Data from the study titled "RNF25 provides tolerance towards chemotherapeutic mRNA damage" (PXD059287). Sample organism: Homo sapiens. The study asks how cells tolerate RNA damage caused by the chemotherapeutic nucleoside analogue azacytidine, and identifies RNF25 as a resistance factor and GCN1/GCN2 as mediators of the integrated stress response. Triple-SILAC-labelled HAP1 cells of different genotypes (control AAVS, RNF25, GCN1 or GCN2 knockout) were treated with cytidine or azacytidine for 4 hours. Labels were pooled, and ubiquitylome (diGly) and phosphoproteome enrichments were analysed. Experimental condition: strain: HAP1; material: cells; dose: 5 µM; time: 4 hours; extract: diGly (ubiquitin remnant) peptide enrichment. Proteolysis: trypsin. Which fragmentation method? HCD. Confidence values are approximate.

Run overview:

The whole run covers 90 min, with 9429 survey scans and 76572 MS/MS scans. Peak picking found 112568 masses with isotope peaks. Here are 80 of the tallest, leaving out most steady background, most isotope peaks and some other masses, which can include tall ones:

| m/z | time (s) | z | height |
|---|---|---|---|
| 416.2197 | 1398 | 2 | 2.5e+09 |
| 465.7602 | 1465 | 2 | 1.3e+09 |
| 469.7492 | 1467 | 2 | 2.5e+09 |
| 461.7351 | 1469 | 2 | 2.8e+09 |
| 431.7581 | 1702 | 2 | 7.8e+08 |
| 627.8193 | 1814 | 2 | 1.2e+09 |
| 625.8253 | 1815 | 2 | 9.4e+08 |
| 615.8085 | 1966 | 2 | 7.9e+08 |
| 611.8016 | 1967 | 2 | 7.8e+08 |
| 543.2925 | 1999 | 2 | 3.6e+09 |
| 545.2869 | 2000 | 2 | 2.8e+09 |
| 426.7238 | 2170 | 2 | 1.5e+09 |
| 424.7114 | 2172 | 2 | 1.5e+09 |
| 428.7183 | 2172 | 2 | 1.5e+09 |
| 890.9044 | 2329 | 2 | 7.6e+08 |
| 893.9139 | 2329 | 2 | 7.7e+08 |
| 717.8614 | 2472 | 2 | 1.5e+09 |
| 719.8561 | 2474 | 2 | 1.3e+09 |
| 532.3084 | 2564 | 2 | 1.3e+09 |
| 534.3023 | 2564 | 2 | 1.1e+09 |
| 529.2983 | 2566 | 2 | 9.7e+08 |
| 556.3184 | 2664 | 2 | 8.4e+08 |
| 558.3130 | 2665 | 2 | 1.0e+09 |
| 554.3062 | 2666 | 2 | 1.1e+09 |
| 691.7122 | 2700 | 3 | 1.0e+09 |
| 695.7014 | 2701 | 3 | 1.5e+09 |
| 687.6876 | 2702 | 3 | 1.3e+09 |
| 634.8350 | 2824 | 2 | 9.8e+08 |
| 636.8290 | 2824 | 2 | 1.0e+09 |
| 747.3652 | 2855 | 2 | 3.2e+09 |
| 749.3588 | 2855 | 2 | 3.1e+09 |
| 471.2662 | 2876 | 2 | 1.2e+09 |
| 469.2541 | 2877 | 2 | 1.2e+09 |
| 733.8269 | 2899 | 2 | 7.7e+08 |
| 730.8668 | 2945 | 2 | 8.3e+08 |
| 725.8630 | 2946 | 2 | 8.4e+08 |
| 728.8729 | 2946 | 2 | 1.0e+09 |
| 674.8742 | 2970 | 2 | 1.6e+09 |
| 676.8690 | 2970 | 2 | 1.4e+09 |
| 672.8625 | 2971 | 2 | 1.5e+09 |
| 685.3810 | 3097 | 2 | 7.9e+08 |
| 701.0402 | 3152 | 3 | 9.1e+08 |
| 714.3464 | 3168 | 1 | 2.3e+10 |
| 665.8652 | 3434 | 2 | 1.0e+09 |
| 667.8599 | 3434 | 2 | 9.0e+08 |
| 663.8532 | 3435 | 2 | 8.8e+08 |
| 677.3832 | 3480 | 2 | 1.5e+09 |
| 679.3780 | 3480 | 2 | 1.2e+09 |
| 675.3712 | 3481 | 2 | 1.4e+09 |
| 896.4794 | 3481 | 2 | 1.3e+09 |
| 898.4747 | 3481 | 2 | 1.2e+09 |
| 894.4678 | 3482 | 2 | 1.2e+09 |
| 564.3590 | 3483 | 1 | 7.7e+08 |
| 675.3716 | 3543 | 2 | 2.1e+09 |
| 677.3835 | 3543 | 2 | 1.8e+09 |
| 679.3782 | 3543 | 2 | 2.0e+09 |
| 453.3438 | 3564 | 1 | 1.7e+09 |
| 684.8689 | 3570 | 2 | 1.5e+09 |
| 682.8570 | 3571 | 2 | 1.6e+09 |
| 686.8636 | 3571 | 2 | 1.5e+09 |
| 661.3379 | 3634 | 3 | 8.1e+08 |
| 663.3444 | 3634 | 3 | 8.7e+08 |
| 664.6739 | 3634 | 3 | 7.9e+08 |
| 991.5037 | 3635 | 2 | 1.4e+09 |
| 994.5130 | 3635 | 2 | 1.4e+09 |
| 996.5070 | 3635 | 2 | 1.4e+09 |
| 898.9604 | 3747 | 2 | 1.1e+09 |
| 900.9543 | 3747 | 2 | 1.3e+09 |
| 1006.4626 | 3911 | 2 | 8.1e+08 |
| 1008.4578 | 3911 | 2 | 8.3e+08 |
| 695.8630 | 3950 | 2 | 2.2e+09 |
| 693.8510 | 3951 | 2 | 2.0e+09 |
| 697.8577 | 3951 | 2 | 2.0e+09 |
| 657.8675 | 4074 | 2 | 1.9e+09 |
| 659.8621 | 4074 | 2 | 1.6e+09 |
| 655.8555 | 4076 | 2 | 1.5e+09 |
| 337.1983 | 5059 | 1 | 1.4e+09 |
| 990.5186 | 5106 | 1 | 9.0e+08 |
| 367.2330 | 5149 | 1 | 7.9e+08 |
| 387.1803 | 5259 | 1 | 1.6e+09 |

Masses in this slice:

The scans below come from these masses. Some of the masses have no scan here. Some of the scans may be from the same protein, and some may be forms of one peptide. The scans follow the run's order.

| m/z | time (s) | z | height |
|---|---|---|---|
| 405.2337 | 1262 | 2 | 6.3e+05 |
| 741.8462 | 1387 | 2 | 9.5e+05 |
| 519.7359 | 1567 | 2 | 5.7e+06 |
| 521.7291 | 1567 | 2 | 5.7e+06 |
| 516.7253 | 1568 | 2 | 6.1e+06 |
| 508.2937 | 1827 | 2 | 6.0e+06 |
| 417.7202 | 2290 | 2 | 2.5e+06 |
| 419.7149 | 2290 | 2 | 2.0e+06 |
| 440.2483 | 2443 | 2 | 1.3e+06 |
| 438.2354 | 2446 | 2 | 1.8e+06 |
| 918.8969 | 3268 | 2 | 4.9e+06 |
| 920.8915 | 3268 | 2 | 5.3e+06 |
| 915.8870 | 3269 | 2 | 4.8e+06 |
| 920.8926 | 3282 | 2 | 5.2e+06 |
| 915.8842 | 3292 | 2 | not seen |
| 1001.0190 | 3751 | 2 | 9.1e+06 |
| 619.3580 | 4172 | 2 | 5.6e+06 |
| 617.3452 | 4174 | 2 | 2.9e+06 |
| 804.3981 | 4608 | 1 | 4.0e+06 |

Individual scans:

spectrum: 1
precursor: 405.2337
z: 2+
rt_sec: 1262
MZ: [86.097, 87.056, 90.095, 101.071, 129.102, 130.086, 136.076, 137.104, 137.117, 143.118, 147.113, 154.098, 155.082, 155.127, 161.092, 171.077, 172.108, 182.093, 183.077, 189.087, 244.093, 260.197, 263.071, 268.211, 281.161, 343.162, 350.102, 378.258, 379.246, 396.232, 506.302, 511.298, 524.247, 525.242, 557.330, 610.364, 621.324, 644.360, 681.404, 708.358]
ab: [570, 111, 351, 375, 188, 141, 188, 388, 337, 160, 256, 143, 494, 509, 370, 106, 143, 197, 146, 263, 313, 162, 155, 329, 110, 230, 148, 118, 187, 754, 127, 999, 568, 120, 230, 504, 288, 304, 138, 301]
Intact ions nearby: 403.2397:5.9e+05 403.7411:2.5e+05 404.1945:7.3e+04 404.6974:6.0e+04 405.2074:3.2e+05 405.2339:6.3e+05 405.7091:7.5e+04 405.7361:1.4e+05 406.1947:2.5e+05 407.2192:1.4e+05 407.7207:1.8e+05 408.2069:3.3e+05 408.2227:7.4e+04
Candidate peptides:
#1 QAVDQIK(+8.01): 0.99
Peak labels:
155.127  y_1+
268.211  y_2+
511.298  y_4+
610.364  y_5+
681.404  y_6+
137.117  y_1-H2O+
378.258  y_3-H2O+
379.246  y_3-NH3+
182.093  b_2-H2O+
183.077  b_2-NH3+
281.161  b_3-H2O+
524.247  b_5-H2O+
101.071  a_1+
172.108  a_2+
396.232  prec-H2O++
244.093  int. DQ
343.162  int. VDQ
86.097  imm(L/I)

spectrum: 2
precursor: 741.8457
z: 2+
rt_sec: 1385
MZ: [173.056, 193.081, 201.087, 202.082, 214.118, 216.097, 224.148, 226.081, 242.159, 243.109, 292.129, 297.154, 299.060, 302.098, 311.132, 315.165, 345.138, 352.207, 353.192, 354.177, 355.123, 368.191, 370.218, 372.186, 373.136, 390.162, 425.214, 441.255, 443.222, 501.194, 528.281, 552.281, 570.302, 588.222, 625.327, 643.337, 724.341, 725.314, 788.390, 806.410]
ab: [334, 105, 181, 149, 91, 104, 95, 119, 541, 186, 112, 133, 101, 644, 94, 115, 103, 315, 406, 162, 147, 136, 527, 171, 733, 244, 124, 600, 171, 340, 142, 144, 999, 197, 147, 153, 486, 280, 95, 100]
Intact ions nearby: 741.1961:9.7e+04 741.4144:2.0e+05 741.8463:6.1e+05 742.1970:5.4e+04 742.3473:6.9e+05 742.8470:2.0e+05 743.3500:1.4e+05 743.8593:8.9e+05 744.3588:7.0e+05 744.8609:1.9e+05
Candidate peptides:
#1 EK(+114.04)ASIYQNQNSS: 0.90
Peak labels:
193.081  y_2+
372.186  b_2+
443.222  b_3+
643.337  b_5+
806.410  b_6+
354.177  b_2-H2O+
425.214  b_3-H2O+
625.327  b_5-H2O+
788.390  b_6-H2O+

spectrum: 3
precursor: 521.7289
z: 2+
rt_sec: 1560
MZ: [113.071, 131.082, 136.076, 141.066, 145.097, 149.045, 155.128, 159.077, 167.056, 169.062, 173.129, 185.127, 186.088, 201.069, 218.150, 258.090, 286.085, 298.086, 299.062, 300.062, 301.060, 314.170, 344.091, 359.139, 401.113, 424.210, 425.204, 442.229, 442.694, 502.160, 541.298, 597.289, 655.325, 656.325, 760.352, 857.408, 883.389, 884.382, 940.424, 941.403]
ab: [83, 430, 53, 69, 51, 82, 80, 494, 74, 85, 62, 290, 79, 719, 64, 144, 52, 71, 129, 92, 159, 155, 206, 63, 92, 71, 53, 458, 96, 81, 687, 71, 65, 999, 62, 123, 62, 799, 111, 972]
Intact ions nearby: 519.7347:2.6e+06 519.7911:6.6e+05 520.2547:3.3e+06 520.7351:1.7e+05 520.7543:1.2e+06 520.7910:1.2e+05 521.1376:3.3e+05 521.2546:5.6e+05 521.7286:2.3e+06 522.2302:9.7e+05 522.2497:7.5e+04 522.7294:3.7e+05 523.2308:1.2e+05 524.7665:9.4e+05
Candidate peptides:
#1 TGC[+125.0477]DVQER[+10.0083]: 0.90
Peak labels:
185.127  y_1+
314.170  y_2+
442.229  y_3+
541.298  y_4+
656.325  y_5+
884.382  y_6+
442.694  y_6++
941.403  y_7+
159.077  b_2+
502.160  b_4+
425.204  y_3-NH3+
141.066  b_2-H2O+
131.082  a_2+
359.139  a_3+
258.090  int. GC[+125.0477]-CO
286.085  int. GC[+125.0477]
344.091  int. C[+125.0477]D
401.113  int. GC[+125.0477]D

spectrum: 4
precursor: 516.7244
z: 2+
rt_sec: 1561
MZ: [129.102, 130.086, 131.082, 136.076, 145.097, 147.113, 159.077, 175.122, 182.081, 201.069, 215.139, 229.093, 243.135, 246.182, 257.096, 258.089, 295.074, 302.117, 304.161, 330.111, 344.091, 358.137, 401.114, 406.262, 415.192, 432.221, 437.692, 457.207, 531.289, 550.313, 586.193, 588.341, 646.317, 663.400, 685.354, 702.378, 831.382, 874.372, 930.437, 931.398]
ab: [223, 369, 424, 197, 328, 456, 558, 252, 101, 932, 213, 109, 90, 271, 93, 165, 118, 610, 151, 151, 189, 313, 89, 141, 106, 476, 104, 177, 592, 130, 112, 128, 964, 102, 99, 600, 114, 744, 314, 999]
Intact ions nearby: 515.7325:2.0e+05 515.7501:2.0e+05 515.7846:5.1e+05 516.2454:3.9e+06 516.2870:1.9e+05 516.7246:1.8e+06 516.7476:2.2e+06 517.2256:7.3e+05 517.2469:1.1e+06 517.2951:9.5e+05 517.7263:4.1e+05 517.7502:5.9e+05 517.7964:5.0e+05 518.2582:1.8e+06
Relative to scan 3, this peptide measures about 10.01 Da lighter. The peaks in common include that scan's b_2+. Shifted by that mass: that scan's y_1+ to 175.122, y_2+ to 304.161, y_3+ to 432.221, y_4+ to 531.289, y_5+ to 646.317.
Candidate peptides:
#1 TGC[+125.0477]DVQER: 0.90
Peak labels:
175.122  y_1+
304.161  y_2+
432.221  y_3+
531.289  y_4+
646.317  y_5+
874.372  y_6+
437.692  y_6++
931.398  y_7+
159.077  b_2+
415.192  y_3-NH3+
131.082  a_2+
344.091  int. C[+125.0477]D
401.114  int. GC[+125.0477]D

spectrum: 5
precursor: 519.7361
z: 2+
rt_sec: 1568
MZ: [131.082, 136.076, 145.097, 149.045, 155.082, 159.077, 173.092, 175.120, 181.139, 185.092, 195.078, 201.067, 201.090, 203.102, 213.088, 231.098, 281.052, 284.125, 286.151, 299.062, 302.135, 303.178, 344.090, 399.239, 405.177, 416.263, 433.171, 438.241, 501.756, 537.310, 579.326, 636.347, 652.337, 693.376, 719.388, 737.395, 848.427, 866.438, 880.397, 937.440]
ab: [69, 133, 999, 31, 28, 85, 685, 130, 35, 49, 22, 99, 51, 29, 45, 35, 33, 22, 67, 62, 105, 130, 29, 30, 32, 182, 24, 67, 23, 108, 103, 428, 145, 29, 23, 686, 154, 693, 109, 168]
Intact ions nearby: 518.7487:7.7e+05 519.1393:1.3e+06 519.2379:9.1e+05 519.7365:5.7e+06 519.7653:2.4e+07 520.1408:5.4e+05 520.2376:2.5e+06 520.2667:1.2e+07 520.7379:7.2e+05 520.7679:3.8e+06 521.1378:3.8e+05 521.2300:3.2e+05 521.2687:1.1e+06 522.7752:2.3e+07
Compared with scan 4, this peptide measures about 6.02 Da heavier. The peaks in common include scan 4's b_2+. Moved by the same mass: scan 4's y_1+ to 181.139, y_3+ to 438.241, y_4+ to 537.310, y_5+ to 652.337, y_6+ to 880.397.
Candidate peptides:
#1 TGC[+125.0477]DVQER[+6.0201]: 0.85
Peak labels:
181.139  y_1+
438.241  y_3+
537.310  y_4+
652.337  y_5+
880.397  y_6+
159.077  b_2+
131.082  a_2+

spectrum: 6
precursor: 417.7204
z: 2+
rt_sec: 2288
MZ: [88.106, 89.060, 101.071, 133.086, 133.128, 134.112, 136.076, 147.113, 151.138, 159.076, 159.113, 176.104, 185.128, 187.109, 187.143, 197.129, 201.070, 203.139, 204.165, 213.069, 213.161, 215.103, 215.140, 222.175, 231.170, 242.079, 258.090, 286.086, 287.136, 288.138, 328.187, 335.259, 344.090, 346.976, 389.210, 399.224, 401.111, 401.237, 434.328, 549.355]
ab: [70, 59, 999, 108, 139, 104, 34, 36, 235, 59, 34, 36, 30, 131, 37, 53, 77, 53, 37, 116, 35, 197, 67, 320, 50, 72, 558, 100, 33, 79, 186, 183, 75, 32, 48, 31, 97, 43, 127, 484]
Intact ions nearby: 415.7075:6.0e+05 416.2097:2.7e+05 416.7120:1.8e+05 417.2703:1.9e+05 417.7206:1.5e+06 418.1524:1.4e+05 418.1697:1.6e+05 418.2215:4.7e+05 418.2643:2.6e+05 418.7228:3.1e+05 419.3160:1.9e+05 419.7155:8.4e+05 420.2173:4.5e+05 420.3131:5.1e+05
Candidate peptides:
#1 GC[+125.0477]DVLAK[+4.0251]: 0.90
Peak labels:
151.138  y_1+
222.175  y_2+
335.259  y_3+
434.328  y_4+
549.355  y_5+
389.210  y_6++
286.086  b_2+
401.111  b_3+
133.128  y_1-H2O+
134.112  y_1-NH3+
204.165  y_2-H2O+
258.090  a_2+
185.128  int. LA
187.109  int. DV-CO
213.161  int. VL
215.103  int. DV
328.187  int. DVL
344.090  int. C[+125.0477]D
399.224  int. DVLA

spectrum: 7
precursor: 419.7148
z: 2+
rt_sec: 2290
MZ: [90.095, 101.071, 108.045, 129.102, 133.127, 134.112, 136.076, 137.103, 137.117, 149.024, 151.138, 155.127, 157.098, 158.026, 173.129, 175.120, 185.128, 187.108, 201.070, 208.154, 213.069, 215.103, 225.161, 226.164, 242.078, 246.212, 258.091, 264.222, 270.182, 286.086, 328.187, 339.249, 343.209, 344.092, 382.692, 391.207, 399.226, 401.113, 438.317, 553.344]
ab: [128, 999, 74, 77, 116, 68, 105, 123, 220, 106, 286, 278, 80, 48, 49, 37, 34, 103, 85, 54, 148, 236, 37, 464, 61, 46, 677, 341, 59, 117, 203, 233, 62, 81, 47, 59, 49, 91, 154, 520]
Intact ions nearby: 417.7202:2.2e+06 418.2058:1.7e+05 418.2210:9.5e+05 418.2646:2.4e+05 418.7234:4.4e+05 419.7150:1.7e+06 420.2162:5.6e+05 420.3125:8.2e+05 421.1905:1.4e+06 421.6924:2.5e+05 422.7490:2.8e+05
Relative to scan 6, this peptide measures about 3.99 Da heavier. Shared peaks include scan 6's b_2+ and b_3+. Shifted by that mass: scan 6's y_1+ to 155.127, y_2+ to 226.164, y_3+ to 339.249, y_4+ to 438.317, y_5+ to 553.344.
Candidate peptides:
#1 GC[+125.0477]DVLAK[+8.0142]: 0.90
Peak labels:
155.127  y_1+
226.164  y_2+
339.249  y_3+
438.317  y_4+
553.344  y_5+
391.207  y_6++
286.086  b_2+
401.113  b_3+
137.117  y_1-H2O+
208.154  y_2-H2O+
382.692  y_6-NH3++
258.091  a_2+
328.187  int. DVL
399.226  int. DVLA

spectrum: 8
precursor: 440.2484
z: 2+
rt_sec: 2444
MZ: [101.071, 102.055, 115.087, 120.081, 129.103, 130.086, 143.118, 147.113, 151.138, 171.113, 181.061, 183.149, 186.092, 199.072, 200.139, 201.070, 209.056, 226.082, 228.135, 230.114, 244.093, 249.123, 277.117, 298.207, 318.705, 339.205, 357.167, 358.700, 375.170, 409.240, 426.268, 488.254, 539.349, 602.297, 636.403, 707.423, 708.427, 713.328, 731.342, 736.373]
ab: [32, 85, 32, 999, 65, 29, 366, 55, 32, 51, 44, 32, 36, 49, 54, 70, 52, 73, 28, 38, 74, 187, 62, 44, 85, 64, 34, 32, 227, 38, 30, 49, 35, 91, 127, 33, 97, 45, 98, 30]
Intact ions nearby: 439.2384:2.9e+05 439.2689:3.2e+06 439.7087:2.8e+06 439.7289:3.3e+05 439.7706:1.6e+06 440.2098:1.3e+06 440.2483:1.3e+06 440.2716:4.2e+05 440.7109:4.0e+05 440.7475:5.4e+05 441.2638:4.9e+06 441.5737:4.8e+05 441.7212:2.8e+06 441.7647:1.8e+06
Candidate peptides:
#1 ENPLQFK(+4.03): 0.99
Peak labels:
151.138  y_1+
298.207  y_2+
426.268  y_3+
539.349  y_4+
636.403  y_5+
318.705  y_5++
244.093  b_2+
409.240  y_3-NH3+
226.082  b_2-H2O+
102.055  a_1+
339.205  int. PLQ
101.071  imm(Q)
120.081  imm(F)

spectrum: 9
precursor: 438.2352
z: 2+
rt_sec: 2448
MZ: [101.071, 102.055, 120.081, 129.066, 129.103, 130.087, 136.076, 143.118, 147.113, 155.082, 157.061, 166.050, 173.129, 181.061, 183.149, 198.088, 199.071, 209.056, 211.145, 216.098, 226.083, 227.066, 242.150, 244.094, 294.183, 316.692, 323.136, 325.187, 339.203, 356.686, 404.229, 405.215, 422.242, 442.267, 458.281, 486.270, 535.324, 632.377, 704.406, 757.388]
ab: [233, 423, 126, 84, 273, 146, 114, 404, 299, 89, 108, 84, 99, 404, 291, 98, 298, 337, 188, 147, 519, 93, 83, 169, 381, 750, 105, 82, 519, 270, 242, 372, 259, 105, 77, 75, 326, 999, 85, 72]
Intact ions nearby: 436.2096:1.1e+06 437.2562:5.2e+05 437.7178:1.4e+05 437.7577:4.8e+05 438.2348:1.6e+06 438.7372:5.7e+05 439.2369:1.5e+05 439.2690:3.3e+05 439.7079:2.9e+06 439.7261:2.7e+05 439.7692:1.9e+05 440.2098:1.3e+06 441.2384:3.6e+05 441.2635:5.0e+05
Compared with scan 8, this peptide measures about 4.03 Da lighter. Shared peaks include scan 8's b_2+. Moved by the same mass: that scan's y_1+ to 147.113, y_2+ to 294.183, y_3+ to 422.242, y_4+ to 535.324, y_5+ to 632.377.
Candidate peptides:
#1 ENPLQFK: 0.90
Peak labels:
147.113  y_1+
294.183  y_2+
422.242  y_3+
535.324  y_4+
632.377  y_5+
316.692  y_5++
244.094  b_2+
129.103  y_1-H2O+
130.087  y_1-NH3+
404.229  y_3-H2O+
405.215  y_3-NH3+
226.083  b_2-H2O+
227.066  b_2-NH3+
323.136  b_3-H2O+
102.055  a_1+
216.098  a_2+
183.149  int. PL-CO
211.145  int. PL
242.150  int. LQ
325.187  int. NPL
339.203  int. PLQ
486.270  int. PLQF
101.071  imm(Q)
120.081  imm(F)

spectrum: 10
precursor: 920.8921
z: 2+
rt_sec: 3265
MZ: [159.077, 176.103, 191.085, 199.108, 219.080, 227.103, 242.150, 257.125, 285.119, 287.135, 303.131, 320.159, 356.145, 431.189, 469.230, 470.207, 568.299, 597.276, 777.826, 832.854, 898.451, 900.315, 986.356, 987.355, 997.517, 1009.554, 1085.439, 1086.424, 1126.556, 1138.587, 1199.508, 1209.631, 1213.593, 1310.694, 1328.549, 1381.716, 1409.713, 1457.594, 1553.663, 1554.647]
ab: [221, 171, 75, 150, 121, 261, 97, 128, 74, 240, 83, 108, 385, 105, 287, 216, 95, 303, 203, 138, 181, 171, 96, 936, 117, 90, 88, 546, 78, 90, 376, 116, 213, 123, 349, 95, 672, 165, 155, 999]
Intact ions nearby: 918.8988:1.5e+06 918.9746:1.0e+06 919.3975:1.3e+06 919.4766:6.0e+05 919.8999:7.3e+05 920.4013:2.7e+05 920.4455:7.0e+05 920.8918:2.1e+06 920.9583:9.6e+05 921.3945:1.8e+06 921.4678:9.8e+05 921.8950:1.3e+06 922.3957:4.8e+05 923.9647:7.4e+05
Candidate peptides:
#1 TGQPEELVSC[+125.0477]SDC[+125.0477]GR[+10.0083]: 0.90
Peak labels:
242.150  y_2+
470.207  y_3+
900.315  y_6+
987.355  y_7+
1086.424  y_8+
1199.508  y_9+
1328.549  y_10+
1457.594  y_11+
1554.647  y_12+
777.826  y_12++
159.077  b_2+
287.135  b_3+
832.854  y_13-H2O++
199.108  int. PE-CO
227.103  int. PE
356.145  int. PEE
469.230  int. PEEL
568.299  int. PEELV

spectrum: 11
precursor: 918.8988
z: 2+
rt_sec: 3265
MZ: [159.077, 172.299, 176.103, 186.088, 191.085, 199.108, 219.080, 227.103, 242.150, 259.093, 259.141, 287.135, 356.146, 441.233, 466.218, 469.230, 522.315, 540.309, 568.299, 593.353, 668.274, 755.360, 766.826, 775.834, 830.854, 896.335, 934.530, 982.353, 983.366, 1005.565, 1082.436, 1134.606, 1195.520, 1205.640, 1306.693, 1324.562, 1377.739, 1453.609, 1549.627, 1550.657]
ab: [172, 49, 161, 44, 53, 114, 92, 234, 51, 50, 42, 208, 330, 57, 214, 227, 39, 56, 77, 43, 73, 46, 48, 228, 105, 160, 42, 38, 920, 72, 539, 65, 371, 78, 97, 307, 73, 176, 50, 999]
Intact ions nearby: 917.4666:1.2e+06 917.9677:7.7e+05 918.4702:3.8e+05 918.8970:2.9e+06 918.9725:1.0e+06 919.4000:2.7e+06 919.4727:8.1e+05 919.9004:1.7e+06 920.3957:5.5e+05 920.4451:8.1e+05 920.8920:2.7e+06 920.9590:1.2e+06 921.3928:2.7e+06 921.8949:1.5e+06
Compared with scan 10, the neutral mass is about 3.99 Da lighter. Recurring here: scan 10's b_2+ and b_3+. Moved by the same mass: that scan's y_3+ to 466.218, y_6+ to 896.335, y_7+ to 983.366, y_8+ to 1082.436, y_9+ to 1195.520.
Candidate peptides:
#1 TGQPEELVSC[+125.0477]SDC[+125.0477]GR[+6.0201]: 0.90
Peak labels:
466.218  y_3+
668.274  y_5+
896.335  y_6+
983.366  y_7+
1082.436  y_8+
1195.520  y_9+
1324.562  y_10+
1453.609  y_11+
1550.657  y_12+
775.834  y_12++
159.077  b_2+
287.135  b_3+
755.360  b_7+
766.826  y_12-H2O++
830.854  y_13-H2O++
259.141  a_3+
186.088  int. GQ
199.108  int. PE-CO
227.103  int. PE
259.093  int. EE
356.146  int. PEE
469.230  int. PEEL
568.299  int. PEELV

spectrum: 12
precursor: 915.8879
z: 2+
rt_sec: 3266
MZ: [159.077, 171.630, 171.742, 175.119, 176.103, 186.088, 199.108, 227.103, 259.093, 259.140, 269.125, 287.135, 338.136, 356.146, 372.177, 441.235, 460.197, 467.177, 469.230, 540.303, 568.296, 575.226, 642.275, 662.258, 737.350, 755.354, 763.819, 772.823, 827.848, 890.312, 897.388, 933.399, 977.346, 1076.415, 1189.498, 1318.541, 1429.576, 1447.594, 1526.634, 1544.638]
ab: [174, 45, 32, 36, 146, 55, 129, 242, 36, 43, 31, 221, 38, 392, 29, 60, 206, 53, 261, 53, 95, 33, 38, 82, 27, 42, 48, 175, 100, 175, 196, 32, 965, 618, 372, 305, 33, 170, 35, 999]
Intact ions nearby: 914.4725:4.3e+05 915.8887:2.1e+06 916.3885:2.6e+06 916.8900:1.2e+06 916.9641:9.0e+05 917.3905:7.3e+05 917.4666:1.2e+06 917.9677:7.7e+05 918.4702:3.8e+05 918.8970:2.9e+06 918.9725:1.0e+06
Against scan 11, this peptide measures about 6.02 Da lighter. Shared peaks include scan 11's b_2+, b_3+ and b_7+. Moved by the same mass: that scan's y_3+ to 460.197, y_5+ to 662.258, y_6+ to 890.312, y_7+ to 977.346, y_8+ to 1076.415.
Candidate peptides:
#1 TGQPEELVSC[+125.0477]SDC[+125.0477]GR: 0.90
Peak labels:
175.119  y_1+
460.197  y_3+
575.226  y_4+
662.258  y_5+
890.312  y_6+
977.346  y_7+
1076.415  y_8+
1189.498  y_9+
1318.541  y_10+
1447.594  y_11+
1544.638  y_12+
772.823  y_12++
159.077  b_2+
287.135  b_3+
642.275  b_6+
755.354  b_7+
1429.576  y_11-H2O+
1526.634  y_12-H2O+
763.819  y_12-H2O++
827.848  y_13-H2O++
269.125  b_3-H2O+
737.350  b_7-H2O+
259.140  a_3+
186.088  int. GQ
199.108  int. PE-CO
227.103  int. PE
259.093  int. EE
338.136  int. PEE-H2O
356.146  int. PEE
372.177  int. EEL
469.230  int. PEEL
568.296  int. PEELV

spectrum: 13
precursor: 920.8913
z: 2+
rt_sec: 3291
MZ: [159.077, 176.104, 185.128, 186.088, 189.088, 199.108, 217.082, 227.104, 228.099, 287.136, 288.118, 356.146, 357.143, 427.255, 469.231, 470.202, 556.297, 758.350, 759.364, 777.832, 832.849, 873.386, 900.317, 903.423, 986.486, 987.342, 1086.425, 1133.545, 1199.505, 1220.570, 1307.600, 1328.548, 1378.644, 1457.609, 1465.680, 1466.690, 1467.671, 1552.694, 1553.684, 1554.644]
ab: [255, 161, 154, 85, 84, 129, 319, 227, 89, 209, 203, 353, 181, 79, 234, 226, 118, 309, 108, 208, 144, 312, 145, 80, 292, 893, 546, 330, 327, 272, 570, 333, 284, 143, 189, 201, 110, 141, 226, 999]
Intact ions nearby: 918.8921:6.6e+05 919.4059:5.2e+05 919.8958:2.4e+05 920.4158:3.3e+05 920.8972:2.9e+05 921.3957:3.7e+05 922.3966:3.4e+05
Same precursor as scan 10 and at about the same time. The peaks in common include that scan's y_6+, y_7+, y_8+, y_9+, y_10+, y_11+, y_12+ and y_12++.
Candidate peptides:
#1 TGQPEELVSC[+125.0477]SDC[+125.0477]GR[+10.0083]: 0.90
Peak labels:
185.128  y_1+
470.202  y_3+
900.317  y_6+
987.342  y_7+
1086.425  y_8+
1199.505  y_9+
1328.548  y_10+
1457.609  y_11+
1554.644  y_12+
777.832  y_12++
159.077  b_2+
287.136  b_3+
832.849  y_13-H2O++
186.088  int. GQ
199.108  int. PE-CO
227.104  int. PE
356.146  int. PEE
469.231  int. PEEL

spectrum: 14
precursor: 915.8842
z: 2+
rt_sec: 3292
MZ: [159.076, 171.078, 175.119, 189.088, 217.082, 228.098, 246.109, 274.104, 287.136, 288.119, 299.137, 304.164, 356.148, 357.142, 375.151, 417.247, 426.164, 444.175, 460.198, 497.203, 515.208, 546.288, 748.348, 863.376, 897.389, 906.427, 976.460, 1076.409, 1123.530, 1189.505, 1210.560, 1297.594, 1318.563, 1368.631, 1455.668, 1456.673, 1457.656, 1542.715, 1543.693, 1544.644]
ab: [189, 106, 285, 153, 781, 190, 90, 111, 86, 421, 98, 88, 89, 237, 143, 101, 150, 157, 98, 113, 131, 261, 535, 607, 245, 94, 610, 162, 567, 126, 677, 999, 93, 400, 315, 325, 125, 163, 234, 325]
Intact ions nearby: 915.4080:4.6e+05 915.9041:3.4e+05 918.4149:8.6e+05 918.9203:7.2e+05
The same precursor as scan 12 and at about the same time. Recurring here: that scan's b_2+, b_3+, y_1+, y_3+, y_8+, y_9+, y_10+ and y_12+.
Candidate peptides:
#1 TGQPEELVSC[+125.0477]SDC[+125.0477]GR: 0.90
Peak labels:
175.119  y_1+
460.198  y_3+
1076.409  y_8+
1189.505  y_9+
1318.563  y_10+
1544.644  y_12+
159.076  b_2+
287.136  b_3+
Likely co-fragmented peptide: TDASSASSFLDSDELER [z=2] - b_2+ 217.082, b_3+ 288.119, y_2+ 304.164, b_4+ 375.151, y_3+ 417.247, y_4+ 546.288, y_6+ 748.348, y_7+ 863.376, y_8+ 976.460, y_9+ 1123.530, y_10+ 1210.560, y_11+ 1297.594, y_12+ 1368.631, y_13+ 1455.668

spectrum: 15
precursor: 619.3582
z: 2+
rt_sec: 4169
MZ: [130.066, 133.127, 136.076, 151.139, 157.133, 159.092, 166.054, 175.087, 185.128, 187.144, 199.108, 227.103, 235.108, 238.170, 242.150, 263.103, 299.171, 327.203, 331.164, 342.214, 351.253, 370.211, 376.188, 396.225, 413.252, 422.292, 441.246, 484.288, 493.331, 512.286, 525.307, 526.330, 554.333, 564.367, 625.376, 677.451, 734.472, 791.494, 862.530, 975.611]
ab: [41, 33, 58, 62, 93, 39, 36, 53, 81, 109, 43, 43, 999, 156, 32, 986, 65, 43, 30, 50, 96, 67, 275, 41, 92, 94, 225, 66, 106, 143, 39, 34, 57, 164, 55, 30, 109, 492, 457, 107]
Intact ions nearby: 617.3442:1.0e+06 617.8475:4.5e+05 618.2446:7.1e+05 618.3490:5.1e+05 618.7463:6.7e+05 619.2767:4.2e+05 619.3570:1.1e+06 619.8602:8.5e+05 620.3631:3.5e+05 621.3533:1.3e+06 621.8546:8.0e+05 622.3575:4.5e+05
Candidate peptides:
#1 DFLAGGIAAAISK(+4.03): 0.99
Peak labels:
151.139  y_1+
238.170  y_2+
351.253  y_3+
422.292  y_4+
493.331  y_5+
564.367  y_6+
677.451  y_7+
734.472  y_8+
791.494  y_9+
862.530  y_10+
975.611  y_11+
263.103  b_2+
376.188  b_3+
133.127  y_1-H2O+
235.108  a_2+
157.133  int. LA-CO
185.128  int. LA
242.150  int. LAG
299.171  int. LAGG
327.203  int. IAAA

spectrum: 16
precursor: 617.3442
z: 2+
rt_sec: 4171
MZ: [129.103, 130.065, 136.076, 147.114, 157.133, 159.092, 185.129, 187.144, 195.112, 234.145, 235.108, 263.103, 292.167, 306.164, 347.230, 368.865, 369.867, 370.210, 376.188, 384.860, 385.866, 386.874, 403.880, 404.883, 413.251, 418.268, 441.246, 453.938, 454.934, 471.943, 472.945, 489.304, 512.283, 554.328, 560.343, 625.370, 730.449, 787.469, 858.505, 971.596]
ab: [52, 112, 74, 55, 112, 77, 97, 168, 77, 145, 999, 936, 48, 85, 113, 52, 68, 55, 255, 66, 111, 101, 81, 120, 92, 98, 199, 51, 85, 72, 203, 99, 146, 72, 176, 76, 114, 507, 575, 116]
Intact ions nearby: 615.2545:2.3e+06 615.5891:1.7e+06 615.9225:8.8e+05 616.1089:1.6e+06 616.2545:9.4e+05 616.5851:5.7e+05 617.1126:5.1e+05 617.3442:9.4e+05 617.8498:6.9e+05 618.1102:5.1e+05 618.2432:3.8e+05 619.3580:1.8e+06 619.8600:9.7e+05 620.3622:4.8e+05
Against scan 15, the neutral mass is about 4.03 Da lighter. The peaks in common include scan 15's b_2+ and b_3+. Shifted by that mass: that scan's y_1+ to 147.114, y_2+ to 234.145, y_3+ to 347.230, y_4+ to 418.268, y_5+ to 489.304.
Candidate peptides:
#1 DFLAGGIAAAISK: 0.99
Peak labels:
147.114  y_1+
234.145  y_2+
347.230  y_3+
418.268  y_4+
489.304  y_5+
560.343  y_6+
730.449  y_8+
787.469  y_9+
858.505  y_10+
971.596  y_11+
263.103  b_2+
376.188  b_3+
129.103  y_1-H2O+
235.108  a_2+
157.133  int. LA-CO
185.129  int. LA

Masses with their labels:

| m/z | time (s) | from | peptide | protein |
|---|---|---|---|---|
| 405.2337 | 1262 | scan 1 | QAVDQIK(+8.01) | EZR |
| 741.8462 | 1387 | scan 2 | EK(+114.04)ASIYQNQNSS | DPF2 |
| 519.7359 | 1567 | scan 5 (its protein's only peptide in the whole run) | TGC[+125.0477]DVQER[+6.0201] | AFG2B (rests on one peptide) |
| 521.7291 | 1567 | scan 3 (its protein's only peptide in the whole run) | TGC[+125.0477]DVQER[+10.0083] | AFG2B (rests on one peptide) |
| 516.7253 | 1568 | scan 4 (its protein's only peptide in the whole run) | TGC[+125.0477]DVQER | AFG2B (rests on one peptide) |
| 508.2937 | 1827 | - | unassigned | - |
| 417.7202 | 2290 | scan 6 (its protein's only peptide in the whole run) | GC[+125.0477]DVLAK[+4.0251] | DDX23 (rests on one peptide) |
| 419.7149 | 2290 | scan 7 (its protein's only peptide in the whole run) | GC[+125.0477]DVLAK[+8.0142] | DDX23 (rests on one peptide) |
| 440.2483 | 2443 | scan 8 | ENPLQFK(+4.03) | EZR (or a close relative) |
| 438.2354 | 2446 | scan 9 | ENPLQFK | EZR (or a close relative) |
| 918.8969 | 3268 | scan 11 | TGQPEELVSC[+125.0477]SDC[+125.0477]GR[+6.0201] | DPF2 |
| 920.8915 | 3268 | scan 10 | TGQPEELVSC[+125.0477]SDC[+125.0477]GR[+10.0083] | DPF2 |
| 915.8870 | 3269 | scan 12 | TGQPEELVSC[+125.0477]SDC[+125.0477]GR | DPF2 |
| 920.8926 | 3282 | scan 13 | TGQPEELVSC[+125.0477]SDC[+125.0477]GR[+10.0083] | DPF2 |
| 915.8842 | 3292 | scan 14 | TGQPEELVSC[+125.0477]SDC[+125.0477]GR | DPF2 |
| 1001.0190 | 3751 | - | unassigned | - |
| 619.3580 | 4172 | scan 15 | DFLAGGIAAAISK(+4.03) | SLC25A6 |
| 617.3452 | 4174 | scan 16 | DFLAGGIAAAISK | SLC25A6 |
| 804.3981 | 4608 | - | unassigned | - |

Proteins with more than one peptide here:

- Scans 1, 8 and 9: 2 peptides of Ezrin (EZR, P15311). These scans cover residues 73-79 and 406-412 of its 586 residues. 1 of the peptides could also come from a close relative.
- Scans 2, 10, 11, 12, 13 and 14: 2 peptides of Zinc finger protein ubi-d4 (DPF2, Q92785). These scans cover residues 286-300 and 380-391 of its 391 residues.